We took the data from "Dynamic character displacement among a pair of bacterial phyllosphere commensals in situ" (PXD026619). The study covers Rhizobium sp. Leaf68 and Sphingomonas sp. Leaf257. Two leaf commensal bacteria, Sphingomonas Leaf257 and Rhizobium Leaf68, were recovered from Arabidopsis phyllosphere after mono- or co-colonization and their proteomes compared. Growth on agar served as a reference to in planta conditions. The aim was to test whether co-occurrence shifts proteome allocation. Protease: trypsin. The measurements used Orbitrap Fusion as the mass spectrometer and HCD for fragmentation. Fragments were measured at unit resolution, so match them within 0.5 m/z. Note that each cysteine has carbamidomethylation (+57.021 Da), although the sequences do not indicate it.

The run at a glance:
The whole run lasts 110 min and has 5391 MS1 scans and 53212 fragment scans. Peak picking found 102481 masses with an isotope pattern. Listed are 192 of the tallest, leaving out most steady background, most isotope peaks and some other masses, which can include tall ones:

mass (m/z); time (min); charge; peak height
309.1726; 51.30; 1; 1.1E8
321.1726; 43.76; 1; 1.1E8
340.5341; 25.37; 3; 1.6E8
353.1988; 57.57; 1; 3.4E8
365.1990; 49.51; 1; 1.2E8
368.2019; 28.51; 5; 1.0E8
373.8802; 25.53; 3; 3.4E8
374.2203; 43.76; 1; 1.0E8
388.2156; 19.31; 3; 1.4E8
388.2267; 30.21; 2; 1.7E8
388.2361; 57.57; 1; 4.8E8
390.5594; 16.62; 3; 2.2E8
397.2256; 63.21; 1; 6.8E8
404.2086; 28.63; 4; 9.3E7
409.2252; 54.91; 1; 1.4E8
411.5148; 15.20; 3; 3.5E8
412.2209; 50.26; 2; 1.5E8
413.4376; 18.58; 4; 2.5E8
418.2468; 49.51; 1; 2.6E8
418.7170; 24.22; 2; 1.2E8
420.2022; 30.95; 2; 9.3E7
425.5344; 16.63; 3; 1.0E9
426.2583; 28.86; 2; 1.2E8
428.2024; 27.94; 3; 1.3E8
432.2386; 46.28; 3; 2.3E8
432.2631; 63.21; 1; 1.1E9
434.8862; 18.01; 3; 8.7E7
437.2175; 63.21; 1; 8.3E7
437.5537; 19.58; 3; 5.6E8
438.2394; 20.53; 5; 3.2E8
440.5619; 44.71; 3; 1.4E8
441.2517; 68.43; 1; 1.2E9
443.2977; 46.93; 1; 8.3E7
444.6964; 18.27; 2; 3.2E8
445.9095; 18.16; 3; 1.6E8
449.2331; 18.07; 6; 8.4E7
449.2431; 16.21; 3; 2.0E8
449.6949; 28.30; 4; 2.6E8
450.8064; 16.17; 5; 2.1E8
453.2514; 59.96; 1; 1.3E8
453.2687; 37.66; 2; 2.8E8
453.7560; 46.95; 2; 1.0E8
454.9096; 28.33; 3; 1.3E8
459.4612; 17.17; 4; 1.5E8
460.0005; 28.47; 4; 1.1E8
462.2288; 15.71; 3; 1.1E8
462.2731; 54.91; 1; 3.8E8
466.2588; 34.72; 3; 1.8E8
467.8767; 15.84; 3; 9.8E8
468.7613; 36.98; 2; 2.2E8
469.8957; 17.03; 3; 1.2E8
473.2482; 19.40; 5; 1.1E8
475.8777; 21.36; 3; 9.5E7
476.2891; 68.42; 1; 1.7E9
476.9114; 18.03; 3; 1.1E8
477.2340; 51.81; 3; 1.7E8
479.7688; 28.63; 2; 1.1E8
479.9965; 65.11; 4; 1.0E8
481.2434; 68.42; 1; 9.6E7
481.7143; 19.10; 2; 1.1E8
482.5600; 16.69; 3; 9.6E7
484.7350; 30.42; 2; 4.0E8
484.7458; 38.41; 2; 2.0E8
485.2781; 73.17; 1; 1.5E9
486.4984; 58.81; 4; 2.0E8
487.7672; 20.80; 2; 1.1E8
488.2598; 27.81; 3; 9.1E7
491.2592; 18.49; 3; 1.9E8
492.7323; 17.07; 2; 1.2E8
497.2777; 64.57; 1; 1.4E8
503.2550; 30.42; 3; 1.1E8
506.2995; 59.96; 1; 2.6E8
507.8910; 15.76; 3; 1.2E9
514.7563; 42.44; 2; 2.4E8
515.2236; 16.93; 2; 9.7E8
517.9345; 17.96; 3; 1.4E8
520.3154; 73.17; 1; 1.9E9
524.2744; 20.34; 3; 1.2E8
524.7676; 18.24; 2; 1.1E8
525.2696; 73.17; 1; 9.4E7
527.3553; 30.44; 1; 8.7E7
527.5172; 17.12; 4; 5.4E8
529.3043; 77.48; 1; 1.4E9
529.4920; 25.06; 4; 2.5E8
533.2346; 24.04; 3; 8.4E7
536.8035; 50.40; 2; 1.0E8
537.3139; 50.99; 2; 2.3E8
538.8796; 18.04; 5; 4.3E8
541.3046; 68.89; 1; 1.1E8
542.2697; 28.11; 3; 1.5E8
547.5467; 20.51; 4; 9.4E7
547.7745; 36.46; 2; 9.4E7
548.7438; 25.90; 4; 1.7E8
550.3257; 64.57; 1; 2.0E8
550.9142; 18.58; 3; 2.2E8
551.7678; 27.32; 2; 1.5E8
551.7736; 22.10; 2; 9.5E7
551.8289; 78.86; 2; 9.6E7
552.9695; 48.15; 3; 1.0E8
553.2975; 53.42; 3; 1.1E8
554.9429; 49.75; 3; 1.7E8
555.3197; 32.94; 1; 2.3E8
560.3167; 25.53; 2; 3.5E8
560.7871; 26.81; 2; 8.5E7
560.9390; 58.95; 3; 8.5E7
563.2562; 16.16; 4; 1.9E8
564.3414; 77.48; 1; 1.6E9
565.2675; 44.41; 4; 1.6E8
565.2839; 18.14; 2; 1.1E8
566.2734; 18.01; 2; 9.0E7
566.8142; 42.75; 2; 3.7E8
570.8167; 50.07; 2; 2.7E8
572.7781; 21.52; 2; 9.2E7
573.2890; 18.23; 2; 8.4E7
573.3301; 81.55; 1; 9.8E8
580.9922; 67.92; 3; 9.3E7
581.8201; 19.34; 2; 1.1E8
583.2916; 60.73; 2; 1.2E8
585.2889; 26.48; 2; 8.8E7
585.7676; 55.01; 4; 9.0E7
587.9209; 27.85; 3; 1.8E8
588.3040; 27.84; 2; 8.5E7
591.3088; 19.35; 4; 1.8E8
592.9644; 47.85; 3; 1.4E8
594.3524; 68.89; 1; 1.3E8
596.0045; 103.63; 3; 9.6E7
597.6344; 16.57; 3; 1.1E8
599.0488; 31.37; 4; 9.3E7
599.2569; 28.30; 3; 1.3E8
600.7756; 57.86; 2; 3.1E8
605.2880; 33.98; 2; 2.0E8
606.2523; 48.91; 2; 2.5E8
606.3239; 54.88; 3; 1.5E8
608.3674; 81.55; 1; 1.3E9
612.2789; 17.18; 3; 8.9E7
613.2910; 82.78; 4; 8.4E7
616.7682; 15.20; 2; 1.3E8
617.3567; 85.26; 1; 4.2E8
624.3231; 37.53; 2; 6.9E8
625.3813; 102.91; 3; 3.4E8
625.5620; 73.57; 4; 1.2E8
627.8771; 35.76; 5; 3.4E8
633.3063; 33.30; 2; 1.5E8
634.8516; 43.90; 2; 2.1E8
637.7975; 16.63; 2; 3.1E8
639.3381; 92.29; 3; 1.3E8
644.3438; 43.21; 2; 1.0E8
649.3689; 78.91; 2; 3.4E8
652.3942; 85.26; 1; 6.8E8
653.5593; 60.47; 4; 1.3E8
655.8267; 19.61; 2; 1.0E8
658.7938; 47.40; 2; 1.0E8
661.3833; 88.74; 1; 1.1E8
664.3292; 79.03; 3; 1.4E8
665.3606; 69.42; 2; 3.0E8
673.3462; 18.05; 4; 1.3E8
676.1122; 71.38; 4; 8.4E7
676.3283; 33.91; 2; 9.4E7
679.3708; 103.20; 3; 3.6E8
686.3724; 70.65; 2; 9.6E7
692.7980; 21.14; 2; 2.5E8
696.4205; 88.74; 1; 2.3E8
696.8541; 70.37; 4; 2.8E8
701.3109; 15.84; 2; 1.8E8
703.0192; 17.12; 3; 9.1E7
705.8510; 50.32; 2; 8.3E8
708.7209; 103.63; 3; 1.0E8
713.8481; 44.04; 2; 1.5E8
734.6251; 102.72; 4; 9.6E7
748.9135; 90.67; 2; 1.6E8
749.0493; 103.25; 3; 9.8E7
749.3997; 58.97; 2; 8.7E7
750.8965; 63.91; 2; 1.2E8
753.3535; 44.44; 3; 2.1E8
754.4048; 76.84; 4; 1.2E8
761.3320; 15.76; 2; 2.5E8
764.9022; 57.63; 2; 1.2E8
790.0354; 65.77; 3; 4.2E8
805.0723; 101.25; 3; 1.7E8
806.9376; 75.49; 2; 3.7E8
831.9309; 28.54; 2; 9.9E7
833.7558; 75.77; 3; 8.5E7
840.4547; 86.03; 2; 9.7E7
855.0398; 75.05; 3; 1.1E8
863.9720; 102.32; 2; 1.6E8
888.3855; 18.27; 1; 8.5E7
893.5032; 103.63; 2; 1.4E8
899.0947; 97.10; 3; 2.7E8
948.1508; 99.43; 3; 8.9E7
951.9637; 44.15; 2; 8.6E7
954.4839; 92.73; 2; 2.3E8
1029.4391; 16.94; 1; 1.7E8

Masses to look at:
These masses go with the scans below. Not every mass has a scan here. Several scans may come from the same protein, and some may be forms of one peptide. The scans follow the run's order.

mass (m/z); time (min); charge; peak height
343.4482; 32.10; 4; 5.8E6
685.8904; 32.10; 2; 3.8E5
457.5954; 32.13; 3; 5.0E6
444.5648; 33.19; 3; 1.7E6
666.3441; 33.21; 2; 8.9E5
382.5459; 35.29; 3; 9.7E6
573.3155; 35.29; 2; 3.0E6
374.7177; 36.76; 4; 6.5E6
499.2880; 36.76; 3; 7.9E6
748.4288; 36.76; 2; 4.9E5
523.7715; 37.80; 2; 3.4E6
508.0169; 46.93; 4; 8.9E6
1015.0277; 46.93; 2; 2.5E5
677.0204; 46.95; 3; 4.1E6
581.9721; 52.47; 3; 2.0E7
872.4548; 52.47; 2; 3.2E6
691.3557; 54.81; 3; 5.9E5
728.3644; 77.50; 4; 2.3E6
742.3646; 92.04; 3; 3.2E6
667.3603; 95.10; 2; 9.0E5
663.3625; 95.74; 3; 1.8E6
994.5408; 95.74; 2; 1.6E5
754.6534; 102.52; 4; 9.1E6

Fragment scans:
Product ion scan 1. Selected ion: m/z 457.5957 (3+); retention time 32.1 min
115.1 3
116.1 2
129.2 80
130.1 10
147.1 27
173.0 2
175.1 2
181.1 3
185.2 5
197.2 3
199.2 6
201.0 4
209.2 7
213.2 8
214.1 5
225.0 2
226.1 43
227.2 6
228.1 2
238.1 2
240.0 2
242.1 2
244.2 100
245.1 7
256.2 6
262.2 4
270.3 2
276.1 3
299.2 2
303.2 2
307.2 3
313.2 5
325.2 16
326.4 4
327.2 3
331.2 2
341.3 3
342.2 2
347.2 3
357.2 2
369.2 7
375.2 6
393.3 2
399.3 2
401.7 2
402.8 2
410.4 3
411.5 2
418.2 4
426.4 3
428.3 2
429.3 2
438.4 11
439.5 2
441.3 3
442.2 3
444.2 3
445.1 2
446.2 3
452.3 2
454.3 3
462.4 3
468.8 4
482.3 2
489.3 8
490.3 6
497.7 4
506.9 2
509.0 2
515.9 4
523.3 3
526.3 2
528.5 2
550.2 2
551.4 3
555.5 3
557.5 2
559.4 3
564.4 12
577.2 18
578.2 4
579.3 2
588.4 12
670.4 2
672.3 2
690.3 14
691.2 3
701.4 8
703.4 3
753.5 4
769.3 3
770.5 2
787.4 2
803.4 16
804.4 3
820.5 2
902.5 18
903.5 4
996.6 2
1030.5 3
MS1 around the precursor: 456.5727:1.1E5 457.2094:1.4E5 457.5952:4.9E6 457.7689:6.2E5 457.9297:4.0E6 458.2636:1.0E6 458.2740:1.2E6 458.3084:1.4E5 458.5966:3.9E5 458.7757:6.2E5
Ranking:
- PKVLISDKMDPK - very high, 99%
From: D-3-phosphoglycerate dehydrogenase (serA, A0ABU5LMQ7, Sphingomonas sanguinis)
Fragment annotation: y1-H2O 129.2 | y1 147.1 | b2-NH3 209.2 | b2 226.1 | y2 244.2 | b3-H2O 307.2 | b3 325.2 | b4 438.4 | b4 isotope 439.5 | b8 2+ 441.3 | b9 2+ 506.9 | b5 551.4 | b10 2+ or y10-H2O 2+ 564.4 | b7 753.5 | y7-NH3 803.4 | y7-NH3 isotope 804.4 | y7 820.5

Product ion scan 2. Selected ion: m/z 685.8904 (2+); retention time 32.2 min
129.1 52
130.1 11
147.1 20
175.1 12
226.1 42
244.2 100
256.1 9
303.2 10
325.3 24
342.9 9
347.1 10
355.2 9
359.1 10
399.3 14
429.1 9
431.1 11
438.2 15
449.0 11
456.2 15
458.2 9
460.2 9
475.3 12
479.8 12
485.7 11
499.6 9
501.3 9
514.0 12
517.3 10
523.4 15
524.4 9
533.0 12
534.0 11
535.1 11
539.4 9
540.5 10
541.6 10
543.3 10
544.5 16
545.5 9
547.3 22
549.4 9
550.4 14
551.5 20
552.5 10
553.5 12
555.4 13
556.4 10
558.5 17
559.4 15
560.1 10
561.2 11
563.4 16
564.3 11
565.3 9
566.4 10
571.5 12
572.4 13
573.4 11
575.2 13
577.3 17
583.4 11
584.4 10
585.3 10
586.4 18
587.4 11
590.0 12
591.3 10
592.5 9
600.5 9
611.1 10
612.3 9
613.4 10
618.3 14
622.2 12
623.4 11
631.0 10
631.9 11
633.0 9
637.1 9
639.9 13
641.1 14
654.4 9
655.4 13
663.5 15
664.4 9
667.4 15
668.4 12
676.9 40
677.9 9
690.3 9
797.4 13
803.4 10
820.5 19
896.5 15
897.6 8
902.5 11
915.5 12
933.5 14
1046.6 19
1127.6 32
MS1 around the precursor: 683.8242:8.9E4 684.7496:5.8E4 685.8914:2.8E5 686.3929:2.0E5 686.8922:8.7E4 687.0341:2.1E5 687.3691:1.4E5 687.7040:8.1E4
The same neutral mass as scan 1, in a different charge state and at about the same time. Shared peaks include that scan's b2, b3, b4, b5, y1, y2 and y7.
Ranking:
- PKVLISDKMDPK - very high, 99%
From: D-3-phosphoglycerate dehydrogenase (serA, A0ABU5LMQ7, Sphingomonas sanguinis)
Fragment annotation: y1-H2O 129.1 | y1 147.1 | b2 226.1 | y2 244.2 | b3 325.3 | b4 438.2 | a5 523.4 | b5 551.5 | y5 618.3 | precursor-H2O 2+ 676.9 | y7 820.5 | y8-H2O 915.5 | y8 933.5 | y9 1046.6 | b10 1127.6

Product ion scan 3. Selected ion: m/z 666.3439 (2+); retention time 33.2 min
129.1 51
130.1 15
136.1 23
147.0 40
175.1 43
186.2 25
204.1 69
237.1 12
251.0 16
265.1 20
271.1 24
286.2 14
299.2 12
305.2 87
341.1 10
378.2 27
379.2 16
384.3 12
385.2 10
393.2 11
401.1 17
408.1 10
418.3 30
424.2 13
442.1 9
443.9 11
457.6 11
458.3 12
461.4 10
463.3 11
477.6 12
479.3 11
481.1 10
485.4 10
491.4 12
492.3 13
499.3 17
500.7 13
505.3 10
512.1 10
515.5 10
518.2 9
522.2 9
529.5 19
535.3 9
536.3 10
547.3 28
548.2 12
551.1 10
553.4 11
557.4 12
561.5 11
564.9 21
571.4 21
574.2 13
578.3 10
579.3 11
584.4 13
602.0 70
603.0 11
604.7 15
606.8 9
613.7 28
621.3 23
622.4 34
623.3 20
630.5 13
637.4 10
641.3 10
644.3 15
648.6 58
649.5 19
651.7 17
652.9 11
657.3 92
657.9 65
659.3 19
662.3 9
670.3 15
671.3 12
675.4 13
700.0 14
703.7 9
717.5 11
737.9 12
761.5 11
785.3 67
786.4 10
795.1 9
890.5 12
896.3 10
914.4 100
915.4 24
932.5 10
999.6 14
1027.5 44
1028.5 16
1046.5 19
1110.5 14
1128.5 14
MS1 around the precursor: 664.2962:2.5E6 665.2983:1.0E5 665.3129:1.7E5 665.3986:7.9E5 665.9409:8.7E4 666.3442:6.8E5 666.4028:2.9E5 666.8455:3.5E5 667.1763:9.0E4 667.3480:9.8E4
Ranking:
- ERGVEVDEITGK - very high, 99%
From: D-3-phosphoglycerate dehydrogenase (serA, A0ABU5LMQ7, Sphingomonas sanguinis)
Fragment annotation: y1-H2O 129.1 | y1 147.0 | y2 204.1 | b2 286.2 | y3 305.2 | y4 418.3 | b4-H2O 424.2 | y5 547.3 | y5 isotope 548.2 | b5 571.4 | y11 2+ 602.0 | y6-H2O 644.3 | precursor-H2O 2+ 657.3 | y6 662.3 | b6 670.3 | y7 761.5 | b7 785.3 | b7 isotope 786.4 | y8 890.5 | b8 914.4 | b8 isotope 915.4 | b9 1027.5 | y10 1046.5 | b10 1128.5

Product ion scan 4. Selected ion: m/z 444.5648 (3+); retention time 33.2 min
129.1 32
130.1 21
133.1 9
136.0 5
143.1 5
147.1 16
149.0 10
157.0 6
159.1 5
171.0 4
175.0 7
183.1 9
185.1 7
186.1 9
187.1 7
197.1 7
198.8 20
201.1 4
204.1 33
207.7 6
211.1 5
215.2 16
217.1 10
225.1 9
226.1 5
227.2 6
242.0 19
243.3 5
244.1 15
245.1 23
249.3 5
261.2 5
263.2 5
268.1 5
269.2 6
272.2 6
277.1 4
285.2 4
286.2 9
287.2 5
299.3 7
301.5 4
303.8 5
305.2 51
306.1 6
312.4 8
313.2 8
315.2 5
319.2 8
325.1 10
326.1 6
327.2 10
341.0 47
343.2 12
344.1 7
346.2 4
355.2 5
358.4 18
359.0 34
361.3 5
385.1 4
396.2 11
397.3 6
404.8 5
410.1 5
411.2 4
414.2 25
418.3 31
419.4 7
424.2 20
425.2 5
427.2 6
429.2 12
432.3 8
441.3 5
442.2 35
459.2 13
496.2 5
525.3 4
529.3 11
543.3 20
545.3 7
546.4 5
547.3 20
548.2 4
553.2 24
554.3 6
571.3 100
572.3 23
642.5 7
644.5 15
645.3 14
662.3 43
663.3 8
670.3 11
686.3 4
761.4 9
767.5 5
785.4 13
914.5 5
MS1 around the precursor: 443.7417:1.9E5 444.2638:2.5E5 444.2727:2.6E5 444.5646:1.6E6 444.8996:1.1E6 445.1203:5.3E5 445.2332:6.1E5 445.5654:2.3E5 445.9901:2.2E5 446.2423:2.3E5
Same neutral mass as scan 3, at another charge and at about the same time. Recurring here: scan 3's b8, y1, y2, y3, y4, y5, y6 and y7.
Ranking:
- ERGVEVDEITGK - very high, 99%
From: D-3-phosphoglycerate dehydrogenase (serA, A0ABU5LMQ7, Sphingomonas sanguinis)
Fragment annotation: y1-H2O 129.1 | y1 147.1 | y2-H2O 186.1 | y2 204.1 | b2-H2O 268.1 | b2-NH3 269.2 | b2 286.2 | y3 305.2 | a3 315.2 | b3-H2O 325.1 | b3 343.2 | a4 414.2 | y4 418.3 | y4 isotope 419.4 | b4-H2O 424.2 | b4 442.2 | y5-H2O 529.3 | a5 543.3 | y5 547.3 | y5 isotope 548.2 | b5-H2O 553.2 | b5 571.3 | b5 isotope 572.3 | y6 662.3 | y6 isotope 663.3 | b6 670.3 | y7 761.4 | b7 785.4 | b8 914.5

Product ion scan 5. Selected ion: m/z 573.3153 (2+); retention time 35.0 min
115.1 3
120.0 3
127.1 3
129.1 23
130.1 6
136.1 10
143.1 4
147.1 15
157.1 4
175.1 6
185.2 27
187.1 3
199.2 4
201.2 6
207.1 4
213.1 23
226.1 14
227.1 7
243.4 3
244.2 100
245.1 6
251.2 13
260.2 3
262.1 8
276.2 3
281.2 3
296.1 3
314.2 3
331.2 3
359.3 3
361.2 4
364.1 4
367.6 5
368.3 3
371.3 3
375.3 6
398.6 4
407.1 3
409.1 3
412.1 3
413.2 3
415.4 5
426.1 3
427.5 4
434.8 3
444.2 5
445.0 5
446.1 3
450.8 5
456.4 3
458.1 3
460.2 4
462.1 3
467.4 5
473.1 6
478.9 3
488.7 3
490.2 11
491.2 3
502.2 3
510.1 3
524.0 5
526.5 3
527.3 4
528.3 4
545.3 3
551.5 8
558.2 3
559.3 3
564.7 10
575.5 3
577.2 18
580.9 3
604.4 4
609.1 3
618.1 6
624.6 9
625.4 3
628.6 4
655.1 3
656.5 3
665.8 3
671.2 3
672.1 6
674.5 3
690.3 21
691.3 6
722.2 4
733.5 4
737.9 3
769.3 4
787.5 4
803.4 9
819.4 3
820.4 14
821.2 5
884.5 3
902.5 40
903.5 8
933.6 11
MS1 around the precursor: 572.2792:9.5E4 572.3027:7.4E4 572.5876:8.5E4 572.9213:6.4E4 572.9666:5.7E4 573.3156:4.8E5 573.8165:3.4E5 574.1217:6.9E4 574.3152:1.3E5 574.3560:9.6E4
Relative to scan 1, this peptide measures about 225.15 Da lighter. Shared peaks include that scan's y1, y2 and y7. Moved by the same mass: that scan's b4 to 213.1 (b2 here).
Ranking:
- VLISDKMDPK - very high, 99%
From: D-3-phosphoglycerate dehydrogenase (serA, A0ABU5LMQ7, Sphingomonas sanguinis)
Fragment annotation: y1-H2O 129.1 | y1 147.1 | a2 185.2 | b2 213.1 | y2-H2O 226.1 | y2 244.2 | y3 359.3 | y4 490.2 | y4 isotope 491.2 | b6 656.5 | b7 787.5 | y7-NH3 803.4 | y7 820.4 | y7 isotope 821.2 | b8-H2O 884.5 | b8 902.5 | b8 isotope 903.5 | y8 933.6

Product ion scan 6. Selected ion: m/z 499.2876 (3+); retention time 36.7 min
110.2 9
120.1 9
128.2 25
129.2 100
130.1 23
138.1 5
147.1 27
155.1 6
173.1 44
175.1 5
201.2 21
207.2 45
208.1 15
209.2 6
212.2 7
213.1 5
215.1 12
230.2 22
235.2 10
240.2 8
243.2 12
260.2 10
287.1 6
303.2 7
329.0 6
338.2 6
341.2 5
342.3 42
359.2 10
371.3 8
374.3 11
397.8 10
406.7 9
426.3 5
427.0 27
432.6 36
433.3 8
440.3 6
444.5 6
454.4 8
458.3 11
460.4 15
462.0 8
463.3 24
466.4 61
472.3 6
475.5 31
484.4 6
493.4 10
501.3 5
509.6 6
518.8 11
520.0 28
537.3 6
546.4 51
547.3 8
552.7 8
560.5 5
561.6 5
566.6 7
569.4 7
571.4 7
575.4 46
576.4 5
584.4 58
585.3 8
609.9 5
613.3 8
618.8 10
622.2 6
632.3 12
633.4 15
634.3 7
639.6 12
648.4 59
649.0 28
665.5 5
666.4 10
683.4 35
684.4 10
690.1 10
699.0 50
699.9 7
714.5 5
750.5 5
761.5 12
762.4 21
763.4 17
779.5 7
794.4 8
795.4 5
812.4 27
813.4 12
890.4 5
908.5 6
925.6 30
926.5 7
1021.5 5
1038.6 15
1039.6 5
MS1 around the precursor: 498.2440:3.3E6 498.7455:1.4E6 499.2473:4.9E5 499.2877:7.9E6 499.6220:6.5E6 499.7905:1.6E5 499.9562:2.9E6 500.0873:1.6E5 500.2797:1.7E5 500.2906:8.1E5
Ranking:
- VTKEILEHATNLK - very high, 99%
From: D-3-phosphoglycerate dehydrogenase (serA, A0ABU5LMQ7, Sphingomonas sanguinis)
Fragment annotation: immonium H 110.2 | y1-H2O 129.2 | y1 147.1 | a2 173.1 | b2 201.2 | y2-NH3 243.2 | y2 260.2 | y6 2+ 342.3 | y3 374.3 | y7 2+ 406.7 | y11 3+ 432.6 | b4-H2O 440.3 | b4 458.3 | y8 2+ 463.3 | y12 3+ 466.4 | y4 or b8 2+ 475.5 | precursor-H2O 3+ 493.4 | y9 2+ 520.0 | y5 546.4 | y5 isotope 547.3 | b5 571.4 | y10 2+ 584.4 | b11 2+ 618.8 | y11 2+ 648.4 | y6 683.4 | y12-H2O 2+ 690.1 | y12 2+ 699.0 | y7-H2O 794.4 | y7 812.4 | y8-NH3 908.5 | y8 925.6 | y8 isotope 926.5 | y9 1038.6 | y9 isotope 1039.6

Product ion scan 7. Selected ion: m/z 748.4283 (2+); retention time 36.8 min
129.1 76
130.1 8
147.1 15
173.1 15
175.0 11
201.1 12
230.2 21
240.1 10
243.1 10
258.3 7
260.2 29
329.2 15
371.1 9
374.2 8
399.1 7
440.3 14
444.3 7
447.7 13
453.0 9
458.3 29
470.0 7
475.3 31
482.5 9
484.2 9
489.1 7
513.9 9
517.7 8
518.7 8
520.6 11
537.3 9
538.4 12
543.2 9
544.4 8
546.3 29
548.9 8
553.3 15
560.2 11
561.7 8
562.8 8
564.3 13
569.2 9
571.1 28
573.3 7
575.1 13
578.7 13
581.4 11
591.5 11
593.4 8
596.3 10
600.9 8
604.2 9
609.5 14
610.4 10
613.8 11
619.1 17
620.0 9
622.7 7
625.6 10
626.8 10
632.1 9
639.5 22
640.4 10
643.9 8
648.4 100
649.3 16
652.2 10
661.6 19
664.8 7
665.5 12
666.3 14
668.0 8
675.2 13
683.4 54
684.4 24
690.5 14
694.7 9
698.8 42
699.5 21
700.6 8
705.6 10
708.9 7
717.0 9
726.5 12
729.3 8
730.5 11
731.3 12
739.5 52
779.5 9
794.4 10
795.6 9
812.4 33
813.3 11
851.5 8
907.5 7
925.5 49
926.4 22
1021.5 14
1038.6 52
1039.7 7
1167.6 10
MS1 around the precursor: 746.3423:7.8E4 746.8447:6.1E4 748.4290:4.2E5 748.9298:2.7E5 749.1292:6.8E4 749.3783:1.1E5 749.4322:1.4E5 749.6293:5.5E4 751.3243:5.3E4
The same neutral mass as scan 6, in a different charge state and at about the same time. Recurring here: that scan's y3, y5, y6, y7, y8, y9, y11 2+ and y12 2+.
Ranking:
- VTKEILEHATNLK - very high, 99%
From: D-3-phosphoglycerate dehydrogenase (serA, A0ABU5LMQ7, Sphingomonas sanguinis)
Fragment annotation: y1-H2O 129.1 | y1 147.1 | a2 173.1 | b2 201.1 | y2 260.2 | b3 329.2 | y3 374.2 | b4 458.3 | y4 475.3 | a5 543.2 | y5 546.3 | b5-H2O 553.3 | y11 2+ 648.4 | b6-H2O or y6-NH3 666.3 | y6 683.4 | y12 2+ 698.8 | precursor-H2O 2+ 739.5 | y7-H2O 794.4 | y7 812.4 | y7 isotope 813.3 | y8-H2O 907.5 | y8 925.5 | y8 isotope 926.4 | b9 1021.5 | y9 1038.6 | y9 isotope 1039.7 | y10 1167.6

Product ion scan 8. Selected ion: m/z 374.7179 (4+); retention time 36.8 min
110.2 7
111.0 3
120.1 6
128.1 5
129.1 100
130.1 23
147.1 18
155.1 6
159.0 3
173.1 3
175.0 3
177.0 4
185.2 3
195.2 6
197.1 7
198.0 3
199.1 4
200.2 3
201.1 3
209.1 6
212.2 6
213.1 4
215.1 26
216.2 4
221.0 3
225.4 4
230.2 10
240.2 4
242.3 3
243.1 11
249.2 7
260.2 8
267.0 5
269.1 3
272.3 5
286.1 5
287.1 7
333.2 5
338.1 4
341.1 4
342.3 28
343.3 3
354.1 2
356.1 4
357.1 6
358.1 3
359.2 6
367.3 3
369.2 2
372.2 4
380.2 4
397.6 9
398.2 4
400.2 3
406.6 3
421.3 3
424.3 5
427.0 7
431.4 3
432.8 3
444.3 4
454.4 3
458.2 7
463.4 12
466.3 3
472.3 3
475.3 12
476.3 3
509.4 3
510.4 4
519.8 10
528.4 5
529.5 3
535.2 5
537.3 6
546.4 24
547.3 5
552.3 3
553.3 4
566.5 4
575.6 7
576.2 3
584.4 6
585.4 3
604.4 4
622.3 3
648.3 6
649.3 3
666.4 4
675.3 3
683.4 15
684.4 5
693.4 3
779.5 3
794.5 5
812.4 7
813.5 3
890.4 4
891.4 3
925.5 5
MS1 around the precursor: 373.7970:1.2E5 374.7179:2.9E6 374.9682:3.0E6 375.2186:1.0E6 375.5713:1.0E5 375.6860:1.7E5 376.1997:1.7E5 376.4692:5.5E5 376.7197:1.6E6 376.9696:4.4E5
The same neutral mass as scan 7, at another charge and at about the same time. Shared peaks include scan 7's b2, y1, y2, y4, y5, y6, y7 and y8.
Ranking:
- VTKEILEHATNLK - very high, 99%
From: D-3-phosphoglycerate dehydrogenase (serA, A0ABU5LMQ7, Sphingomonas sanguinis)
Fragment annotation: y1-H2O 129.1 | y1 147.1 | a2 173.1 | b2 201.1 | y2 260.2 | y6 2+ 342.3 | y8 2+ 463.4 | y4 475.3 | y4 isotope 476.3 | y9 2+ 519.8 | y5 546.4 | y5 isotope 547.3 | y6 683.4 | y7 812.4 | y8 925.5

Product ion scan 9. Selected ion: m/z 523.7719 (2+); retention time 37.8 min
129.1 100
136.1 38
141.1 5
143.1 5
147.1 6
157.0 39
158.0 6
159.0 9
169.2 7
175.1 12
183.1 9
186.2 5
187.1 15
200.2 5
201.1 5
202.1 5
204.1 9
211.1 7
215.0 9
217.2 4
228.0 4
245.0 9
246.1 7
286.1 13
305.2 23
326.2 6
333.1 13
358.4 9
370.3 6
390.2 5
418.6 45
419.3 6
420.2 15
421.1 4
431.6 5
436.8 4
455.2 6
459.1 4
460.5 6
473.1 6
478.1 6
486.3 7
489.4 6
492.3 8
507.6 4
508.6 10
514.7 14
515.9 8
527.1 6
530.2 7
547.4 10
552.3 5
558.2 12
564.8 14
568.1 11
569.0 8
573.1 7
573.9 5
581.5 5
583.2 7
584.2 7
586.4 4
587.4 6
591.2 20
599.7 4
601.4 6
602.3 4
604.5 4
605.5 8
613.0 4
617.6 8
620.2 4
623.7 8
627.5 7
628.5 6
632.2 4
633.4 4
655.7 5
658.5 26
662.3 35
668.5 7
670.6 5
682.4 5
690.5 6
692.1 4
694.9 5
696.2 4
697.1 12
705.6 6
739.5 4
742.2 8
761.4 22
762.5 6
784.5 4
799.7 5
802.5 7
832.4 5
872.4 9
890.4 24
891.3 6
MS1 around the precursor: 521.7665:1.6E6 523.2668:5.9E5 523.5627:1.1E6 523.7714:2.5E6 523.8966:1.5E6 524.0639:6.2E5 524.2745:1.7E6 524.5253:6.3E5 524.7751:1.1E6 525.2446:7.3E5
Relative to scan 4, the neutral mass is about 285.14 Da lighter. The peaks in common include that scan's y1, y2, y3, y5, y6 and y7. Shifted by that mass: scan 4's b4 to 157.0 (b2 here), b5 to 286.1 (b3 here).
Ranking:
- GVEVDEITGK - very high, 99%
From: D-3-phosphoglycerate dehydrogenase (serA, A0ABU5LMQ7, Sphingomonas sanguinis)
Fragment annotation: a2 129.1 | y1 147.1 | b2 157.0 | y2-NH3 187.1 | y2 204.1 | b3 286.1 | y3 305.2 | precursor-H2O 2+ 514.7 | y5-NH3 530.2 | y5 547.4 | y6 662.3 | y7 761.4 | y7 isotope 762.5 | y8-H2O or a9 872.4 | y8 890.4 | y8 isotope 891.3

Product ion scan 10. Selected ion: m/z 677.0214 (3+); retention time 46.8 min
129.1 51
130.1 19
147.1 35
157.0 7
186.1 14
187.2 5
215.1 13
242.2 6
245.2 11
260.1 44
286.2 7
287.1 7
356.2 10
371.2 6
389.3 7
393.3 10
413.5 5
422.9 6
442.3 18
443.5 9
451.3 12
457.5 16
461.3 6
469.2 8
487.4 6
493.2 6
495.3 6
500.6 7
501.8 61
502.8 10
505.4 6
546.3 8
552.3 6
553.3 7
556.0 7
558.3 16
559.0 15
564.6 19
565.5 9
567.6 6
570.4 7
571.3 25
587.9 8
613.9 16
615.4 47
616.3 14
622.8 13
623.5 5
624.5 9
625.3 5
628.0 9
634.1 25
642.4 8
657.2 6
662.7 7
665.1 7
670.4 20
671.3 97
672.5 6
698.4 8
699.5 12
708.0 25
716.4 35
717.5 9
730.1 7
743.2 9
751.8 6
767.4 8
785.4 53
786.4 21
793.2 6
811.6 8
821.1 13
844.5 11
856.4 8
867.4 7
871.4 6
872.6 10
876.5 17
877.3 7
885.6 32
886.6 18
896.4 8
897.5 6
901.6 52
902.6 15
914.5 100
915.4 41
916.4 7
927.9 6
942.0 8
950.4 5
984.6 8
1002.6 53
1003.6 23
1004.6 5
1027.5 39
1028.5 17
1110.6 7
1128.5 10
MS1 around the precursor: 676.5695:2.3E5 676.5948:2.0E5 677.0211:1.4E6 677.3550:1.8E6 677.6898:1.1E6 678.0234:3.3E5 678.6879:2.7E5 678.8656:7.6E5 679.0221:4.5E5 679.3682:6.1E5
Against scan 3, this peptide measures about 697.37 Da heavier. Shared peaks include scan 3's b5, b6, b7, b8, b9, b10 and y1. Moved by the same mass: that scan's y2 to 901.6 (y8 here), y3 to 1002.6 (y9 here).
Ranking:
- ERGVEVDEITGKTPEELK - very high, 99%
From: D-3-phosphoglycerate dehydrogenase (serA, A0ABU5LMQ7, Sphingomonas sanguinis)
Fragment annotation: y1-H2O 129.1 | y1 147.1 | y2-H2O 242.2 | y2 260.1 | y3 389.3 | b7 2+ 393.3 | b4 442.3 | y8 2+ 451.3 | y9 2+ 501.8 | b5-H2O 553.3 | y10 2+ 558.3 | b5 571.3 | y11-H2O 2+ 613.9 | y5 615.4 | y5 isotope 616.3 | y11 2+ 622.8 | y17 3+ 634.1 | a6 642.4 | b6 670.4 | precursor-H2O 3+ 671.3 | y6-H2O 698.4 | b13 2+ 708.0 | y6 716.4 | y6 isotope 717.5 | y13 2+ 730.1 | b7-H2O 767.4 | b7 785.4 | b7 isotope 786.4 | b15 2+ 821.1 | y7 844.5 | y16 2+ 872.6 | b16-H2O 2+ 876.5 | b16 2+ 885.6 | b8-H2O 896.4 | y8 901.6 | y8 isotope 902.6 | b8 914.5 | b8 isotope 915.4 | y9-H2O 984.6 | y9 1002.6 | y9 isotope 1003.6 | b9 1027.5 | b9 isotope 1028.5 | b10-H2O 1110.6 | b10 1128.5

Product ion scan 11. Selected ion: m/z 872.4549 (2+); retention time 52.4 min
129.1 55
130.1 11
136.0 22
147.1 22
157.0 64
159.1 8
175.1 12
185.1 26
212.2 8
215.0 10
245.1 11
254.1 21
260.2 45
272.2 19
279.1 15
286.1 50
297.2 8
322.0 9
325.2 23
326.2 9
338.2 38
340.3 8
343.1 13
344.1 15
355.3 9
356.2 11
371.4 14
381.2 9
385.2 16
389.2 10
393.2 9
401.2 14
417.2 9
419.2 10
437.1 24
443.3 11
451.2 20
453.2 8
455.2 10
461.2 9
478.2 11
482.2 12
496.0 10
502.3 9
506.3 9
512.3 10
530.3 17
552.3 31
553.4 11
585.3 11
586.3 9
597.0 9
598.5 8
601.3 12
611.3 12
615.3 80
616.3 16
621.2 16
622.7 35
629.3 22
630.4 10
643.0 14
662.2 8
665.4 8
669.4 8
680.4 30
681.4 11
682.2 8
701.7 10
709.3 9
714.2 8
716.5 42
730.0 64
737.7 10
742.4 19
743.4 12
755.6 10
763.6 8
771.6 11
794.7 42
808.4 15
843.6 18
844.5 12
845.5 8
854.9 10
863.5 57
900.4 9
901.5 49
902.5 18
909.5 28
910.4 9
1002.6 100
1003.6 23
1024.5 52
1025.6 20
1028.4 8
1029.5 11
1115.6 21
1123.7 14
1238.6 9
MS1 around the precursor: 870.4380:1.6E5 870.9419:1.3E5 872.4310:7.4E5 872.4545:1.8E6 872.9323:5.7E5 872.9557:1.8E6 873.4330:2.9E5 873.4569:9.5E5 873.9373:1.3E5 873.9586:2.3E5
Relative to scan 10, the neutral mass is about 285.15 Da lighter. The peaks in common include that scan's y3, y5, y6, y8, y8 2+, y9, y11 2+ and y13 2+. Moved by the same mass: that scan's b4 to 157.0 (b2 here), b5 to 286.1 (b3 here), b6 to 385.2 (b4 here), b8 to 629.3 (b6 here), b9 to 742.4 (b7 here).
Ranking:
- GVEVDEITGKTPEELK - very high, 99%
From: D-3-phosphoglycerate dehydrogenase (serA, A0ABU5LMQ7, Sphingomonas sanguinis)
Fragment annotation: a2 129.1 | y1 147.1 | b2 157.0 | y2 260.2 | b3 286.1 | b4 385.2 | y3 389.2 | y8 2+ 451.2 | b5-H2O 482.2 | a6 601.3 | b6-H2O 611.3 | y5 615.3 | y5 isotope 616.3 | y11 2+ 622.7 | b6 629.3 | b6 isotope 630.4 | y12 2+ 680.4 | y6 716.5 | y13 2+ 730.0 | b7 742.4 | y14 2+ 794.7 | precursor-H2O 2+ 863.5 | b9 900.4 | y8 901.5 | y8 isotope 902.5 | y9 1002.6 | y9 isotope 1003.6 | b10 1028.4 | y10 1115.6

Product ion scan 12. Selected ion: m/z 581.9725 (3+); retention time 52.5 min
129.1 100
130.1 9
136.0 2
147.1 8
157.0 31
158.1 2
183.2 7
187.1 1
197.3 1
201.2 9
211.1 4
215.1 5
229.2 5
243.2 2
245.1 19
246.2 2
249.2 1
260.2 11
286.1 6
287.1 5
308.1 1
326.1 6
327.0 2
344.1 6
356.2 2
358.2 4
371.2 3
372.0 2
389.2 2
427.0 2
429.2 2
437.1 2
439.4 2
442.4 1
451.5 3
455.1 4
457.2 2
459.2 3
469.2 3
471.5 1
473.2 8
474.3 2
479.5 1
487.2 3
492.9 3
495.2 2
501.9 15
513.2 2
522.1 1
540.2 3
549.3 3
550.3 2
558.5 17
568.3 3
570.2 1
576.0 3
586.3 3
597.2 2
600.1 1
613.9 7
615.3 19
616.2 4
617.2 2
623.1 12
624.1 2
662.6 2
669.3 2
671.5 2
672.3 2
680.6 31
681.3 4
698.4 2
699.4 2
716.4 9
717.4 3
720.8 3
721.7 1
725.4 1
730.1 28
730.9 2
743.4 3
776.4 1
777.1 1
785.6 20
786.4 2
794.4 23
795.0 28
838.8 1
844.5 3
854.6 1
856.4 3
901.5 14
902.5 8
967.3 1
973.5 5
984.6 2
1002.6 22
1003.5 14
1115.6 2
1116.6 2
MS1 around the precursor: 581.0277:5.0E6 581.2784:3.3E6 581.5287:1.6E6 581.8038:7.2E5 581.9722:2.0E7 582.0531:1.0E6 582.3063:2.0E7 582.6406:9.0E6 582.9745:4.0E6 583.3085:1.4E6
Same neutral mass as scan 11, in a different charge state and at about the same time. Shared peaks include that scan's y6, y8, y9, y10, y11 2+, y12 2+, y13 2+ and y14 2+.
Ranking:
- GVEVDEITGKTPEELK - very high, 99%
From: D-3-phosphoglycerate dehydrogenase (serA, A0ABU5LMQ7, Sphingomonas sanguinis)
Fragment annotation: a2 or y1-H2O 129.1 | y1 147.1 | b2 157.0 | y2-NH3 243.2 | y2 260.2 | b3 286.1 | y3-H2O 371.2 | y3 389.2 | y9 2+ 501.9 | y10 2+ 558.5 | y5 615.3 | y5 isotope 616.2 | y11 2+ 623.1 | y12 2+ 680.6 | y6 716.4 | y6 isotope 717.4 | y13 2+ 730.1 | y14-H2O 2+ 785.6 | y14 2+ 794.4 | y7 844.5 | y8 901.5 | y8 isotope 902.5 | y9-H2O 984.6 | y9 1002.6 | y9 isotope 1003.5 | y10 1115.6 | y10 isotope 1116.6

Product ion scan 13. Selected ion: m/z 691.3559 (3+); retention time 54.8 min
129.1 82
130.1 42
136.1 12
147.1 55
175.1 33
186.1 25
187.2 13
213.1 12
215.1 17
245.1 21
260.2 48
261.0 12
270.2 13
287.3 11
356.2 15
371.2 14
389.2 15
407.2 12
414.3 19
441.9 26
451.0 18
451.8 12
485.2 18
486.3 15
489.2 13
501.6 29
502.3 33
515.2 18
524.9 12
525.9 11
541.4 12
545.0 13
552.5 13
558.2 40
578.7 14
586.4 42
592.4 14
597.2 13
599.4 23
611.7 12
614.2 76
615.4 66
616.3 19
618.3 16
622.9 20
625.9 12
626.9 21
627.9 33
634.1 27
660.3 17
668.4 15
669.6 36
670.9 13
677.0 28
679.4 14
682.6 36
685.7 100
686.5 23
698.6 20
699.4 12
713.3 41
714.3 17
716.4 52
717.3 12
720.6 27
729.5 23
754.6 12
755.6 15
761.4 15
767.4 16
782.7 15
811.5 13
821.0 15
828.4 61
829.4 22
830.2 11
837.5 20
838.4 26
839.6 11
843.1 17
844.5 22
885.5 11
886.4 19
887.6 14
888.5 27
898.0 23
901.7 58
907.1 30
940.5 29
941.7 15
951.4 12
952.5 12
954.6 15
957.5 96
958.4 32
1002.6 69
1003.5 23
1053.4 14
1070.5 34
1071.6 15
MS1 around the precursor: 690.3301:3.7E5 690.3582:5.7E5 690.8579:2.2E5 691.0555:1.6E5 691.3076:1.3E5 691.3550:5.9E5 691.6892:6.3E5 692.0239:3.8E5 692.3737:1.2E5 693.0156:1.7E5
Ranking:
- [Carbamyl]-ERGVEVDEITGKTPEELK - very low, 35%
From: D-3-phosphoglycerate dehydrogenase (serA, A0ABU5LMQ7, Sphingomonas sanguinis), if the peptide is right
Fragment annotation: y1-H2O 129.1 | y1 147.1 | y2 260.2 | y3-H2O 371.2 | y3 389.2 | b4 485.2 | y10 2+ 558.2 | b10 2+ 586.4 | b5-NH3 or y5-H2O 597.2 | b5 614.2 | y5 615.4 | y5 isotope 616.3 | y11 2+ 622.9 | precursor-H2O 3+ 685.7 | b6 713.3 | b6 isotope 714.3 | y6 716.4 | y6 isotope 717.3 | b13 2+ 729.5 | b7 828.4 | b7 isotope 829.4 | y7 844.5 | y8 901.7 | b16 2+ 907.1 | b8 957.5 | b8 isotope 958.4 | y9 1002.6 | y9 isotope 1003.5 | b9 1070.5 | b9 isotope 1071.6

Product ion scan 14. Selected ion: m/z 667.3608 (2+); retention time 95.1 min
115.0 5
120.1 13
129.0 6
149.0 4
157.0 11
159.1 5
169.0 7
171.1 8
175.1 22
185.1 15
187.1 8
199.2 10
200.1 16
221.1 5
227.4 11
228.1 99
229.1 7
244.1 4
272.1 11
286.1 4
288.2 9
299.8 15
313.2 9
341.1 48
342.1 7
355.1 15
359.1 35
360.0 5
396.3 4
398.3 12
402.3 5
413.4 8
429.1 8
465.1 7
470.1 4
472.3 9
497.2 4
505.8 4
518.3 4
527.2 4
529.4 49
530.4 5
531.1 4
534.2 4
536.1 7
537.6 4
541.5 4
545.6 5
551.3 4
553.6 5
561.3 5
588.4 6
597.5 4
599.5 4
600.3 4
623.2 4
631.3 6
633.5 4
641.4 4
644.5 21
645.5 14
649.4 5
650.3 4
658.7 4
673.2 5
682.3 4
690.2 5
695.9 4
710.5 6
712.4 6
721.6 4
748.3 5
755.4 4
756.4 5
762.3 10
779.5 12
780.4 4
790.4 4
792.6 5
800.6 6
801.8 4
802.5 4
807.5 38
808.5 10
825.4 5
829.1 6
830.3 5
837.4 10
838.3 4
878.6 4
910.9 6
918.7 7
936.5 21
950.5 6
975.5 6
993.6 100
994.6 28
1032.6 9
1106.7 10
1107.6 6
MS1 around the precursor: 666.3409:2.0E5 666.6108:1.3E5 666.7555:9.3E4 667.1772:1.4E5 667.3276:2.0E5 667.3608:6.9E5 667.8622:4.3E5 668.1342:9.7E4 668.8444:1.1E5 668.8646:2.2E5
Ranking:
- [Carbamyl]-AIIGEYDGLAIR - high, 90%
From: D-3-phosphoglycerate dehydrogenase (serA, A0ABU5LMQ7, Sphingomonas sanguinis)
Fragment annotation: b1 115.0 | y1 175.1 | a2 200.1 | b2 228.1 | y2 288.2 | a3 313.2 | b3 341.1 | y3 359.1 | y3 isotope 360.0 | b4 398.3 | y4 472.3 | b5 527.2 | y5 529.4 | y5 isotope 530.4 | y6 644.5 | y7 807.5 | y7 isotope 808.5 | y8 936.5 | y9 993.6 | y9 isotope 994.6 | y10 1106.7 | y10 isotope 1107.6

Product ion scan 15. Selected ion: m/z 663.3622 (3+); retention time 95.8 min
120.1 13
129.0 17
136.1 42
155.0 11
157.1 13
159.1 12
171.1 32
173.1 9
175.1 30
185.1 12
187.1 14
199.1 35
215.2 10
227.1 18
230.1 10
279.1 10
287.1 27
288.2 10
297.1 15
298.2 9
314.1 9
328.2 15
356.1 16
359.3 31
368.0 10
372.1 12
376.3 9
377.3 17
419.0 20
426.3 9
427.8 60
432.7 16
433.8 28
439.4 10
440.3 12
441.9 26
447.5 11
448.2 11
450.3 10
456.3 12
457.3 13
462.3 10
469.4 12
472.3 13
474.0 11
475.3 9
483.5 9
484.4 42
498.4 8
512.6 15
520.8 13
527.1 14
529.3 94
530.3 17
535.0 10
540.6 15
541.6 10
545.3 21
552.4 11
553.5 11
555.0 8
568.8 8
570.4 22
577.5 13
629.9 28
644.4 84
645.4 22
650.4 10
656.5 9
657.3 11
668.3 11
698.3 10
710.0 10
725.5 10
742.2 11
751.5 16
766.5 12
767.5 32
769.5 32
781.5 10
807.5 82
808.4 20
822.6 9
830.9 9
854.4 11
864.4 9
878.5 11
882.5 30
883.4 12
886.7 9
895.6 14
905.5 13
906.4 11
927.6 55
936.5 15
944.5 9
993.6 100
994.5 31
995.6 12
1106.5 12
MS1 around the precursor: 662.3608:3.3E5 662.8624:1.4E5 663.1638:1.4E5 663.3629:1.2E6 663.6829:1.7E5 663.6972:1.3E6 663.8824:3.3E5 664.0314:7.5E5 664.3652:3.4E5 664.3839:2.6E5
Relative to scan 14, the neutral mass is about 654.36 Da heavier. Recurring here: scan 14's y2, y3, y4, y5, y6, y7, y8 and y9. Shifted by that mass: scan 14's b1 to 769.5 (b7 here), b2 to 882.5 (b8 here).
Ranking:
- TPEELKAIIGEYDGLAIR - very high, 99%
From: D-3-phosphoglycerate dehydrogenase (serA, A0ABU5LMQ7, Sphingomonas sanguinis)
Fragment annotation: immonium Y 136.1 | a2 171.1 | y1 175.1 | b2 199.1 | y2 288.2 | b3 328.2 | y3 359.3 | b8 2+ 441.9 | b4 457.3 | y4 472.3 | b9 2+ 498.4 | b10 2+ 527.1 | y5 529.3 | y5 isotope 530.3 | b5 570.4 | y6 644.4 | y6 isotope 645.4 | y13 2+ 710.0 | y14 2+ 766.5 | b7 769.5 | y7 807.5 | y7 isotope 808.4 | b8 882.5 | b8 isotope 883.4 | y16 2+ 895.6 | y8 936.5 | y9 993.6 | y9 isotope 994.5

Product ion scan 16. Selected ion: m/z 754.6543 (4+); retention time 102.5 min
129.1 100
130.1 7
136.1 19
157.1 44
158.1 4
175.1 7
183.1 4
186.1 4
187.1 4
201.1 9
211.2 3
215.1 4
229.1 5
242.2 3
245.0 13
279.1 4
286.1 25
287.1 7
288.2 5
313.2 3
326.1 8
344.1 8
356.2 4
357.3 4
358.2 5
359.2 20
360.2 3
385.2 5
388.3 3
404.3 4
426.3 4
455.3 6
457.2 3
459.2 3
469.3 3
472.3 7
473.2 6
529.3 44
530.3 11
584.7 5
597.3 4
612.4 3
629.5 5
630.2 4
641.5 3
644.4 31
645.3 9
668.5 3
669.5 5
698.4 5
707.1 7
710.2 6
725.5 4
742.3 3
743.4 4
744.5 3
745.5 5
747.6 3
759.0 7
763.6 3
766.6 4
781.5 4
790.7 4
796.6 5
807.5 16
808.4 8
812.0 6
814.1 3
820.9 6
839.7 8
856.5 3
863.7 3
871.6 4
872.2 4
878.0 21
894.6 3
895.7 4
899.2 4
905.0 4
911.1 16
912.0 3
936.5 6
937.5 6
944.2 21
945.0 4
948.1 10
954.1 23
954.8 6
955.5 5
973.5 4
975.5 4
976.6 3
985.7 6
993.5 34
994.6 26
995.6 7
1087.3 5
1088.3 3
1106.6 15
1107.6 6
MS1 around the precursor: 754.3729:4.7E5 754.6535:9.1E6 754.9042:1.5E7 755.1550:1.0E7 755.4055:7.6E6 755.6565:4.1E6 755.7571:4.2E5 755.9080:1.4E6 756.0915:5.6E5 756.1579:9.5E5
Compared with scan 15, the neutral mass is about 1027.52 Da heavier. The peaks in common include that scan's y1, y3, y4, y5, y6, y7, y8 and y9. Shifted by that mass, divided by the ion's charge: that scan's b8 2+ to 955.5 (b18 2+ here).
Ranking:
- GVEVDEITGKTPEELKAIIGEYDGLAIR - very high, 99%
From: D-3-phosphoglycerate dehydrogenase (serA, A0ABU5LMQ7, Sphingomonas sanguinis)
Fragment annotation: a2 129.1 | immonium Y 136.1 | b2 157.1 | y1 175.1 | b3 286.1 | y3 359.2 | y3 isotope 360.2 | b4 385.2 | y4 472.3 | y5 529.3 | y5 isotope 530.3 | y6 644.4 | y6 isotope 645.3 | b7 742.3 | y7 807.5 | y7 isotope 808.4 | y24 3+ 878.0 | y25 3+ 911.1 | y8 936.5 | y17 2+ 944.2 | b27 3+ or y26-H2O 3+ 948.1 | y26 3+ 954.1 | b18 2+ 955.5 | y9 993.5 | y10 1106.6 | y10 isotope 1107.6

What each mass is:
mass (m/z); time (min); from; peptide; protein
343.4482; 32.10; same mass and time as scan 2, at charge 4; PKVLISDKMDPK; serA
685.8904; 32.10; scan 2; PKVLISDKMDPK; serA
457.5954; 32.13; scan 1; PKVLISDKMDPK; serA
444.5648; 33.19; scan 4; ERGVEVDEITGK; serA
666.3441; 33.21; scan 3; ERGVEVDEITGK; serA
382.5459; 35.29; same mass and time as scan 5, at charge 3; VLISDKMDPK; serA
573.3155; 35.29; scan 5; VLISDKMDPK; serA
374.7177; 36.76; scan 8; VTKEILEHATNLK; serA
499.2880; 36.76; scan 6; VTKEILEHATNLK; serA
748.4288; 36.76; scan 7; VTKEILEHATNLK; serA
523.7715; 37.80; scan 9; GVEVDEITGK; serA
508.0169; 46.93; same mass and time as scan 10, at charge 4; ERGVEVDEITGKTPEELK; serA
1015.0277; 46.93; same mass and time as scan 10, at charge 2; ERGVEVDEITGKTPEELK; serA
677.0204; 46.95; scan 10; ERGVEVDEITGKTPEELK; serA
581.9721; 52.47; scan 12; GVEVDEITGKTPEELK; serA
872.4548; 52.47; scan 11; GVEVDEITGKTPEELK; serA
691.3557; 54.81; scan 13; [Carbamyl]-ERGVEVDEITGKTPEELK (only a guess); serA, if the peptide is right
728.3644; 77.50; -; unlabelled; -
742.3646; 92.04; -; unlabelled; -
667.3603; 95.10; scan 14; [Carbamyl]-AIIGEYDGLAIR; serA
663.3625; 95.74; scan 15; TPEELKAIIGEYDGLAIR; serA
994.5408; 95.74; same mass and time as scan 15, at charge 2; TPEELKAIIGEYDGLAIR; serA
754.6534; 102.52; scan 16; GVEVDEITGKTPEELKAIIGEYDGLAIR; serA

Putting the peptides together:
- Scans 1, 2, 3, 4, 5, 6, 7, 8, 9, 10, 11, 12, 14, 15 and 16: 10 peptides of D-3-phosphoglycerate dehydrogenase (serA, A0ABU5LMQ7, Sphingomonas sanguinis). These scans cover residues 2-13, 20-49 and 54-66 of its 525 residues. Scan 13 may belong here too.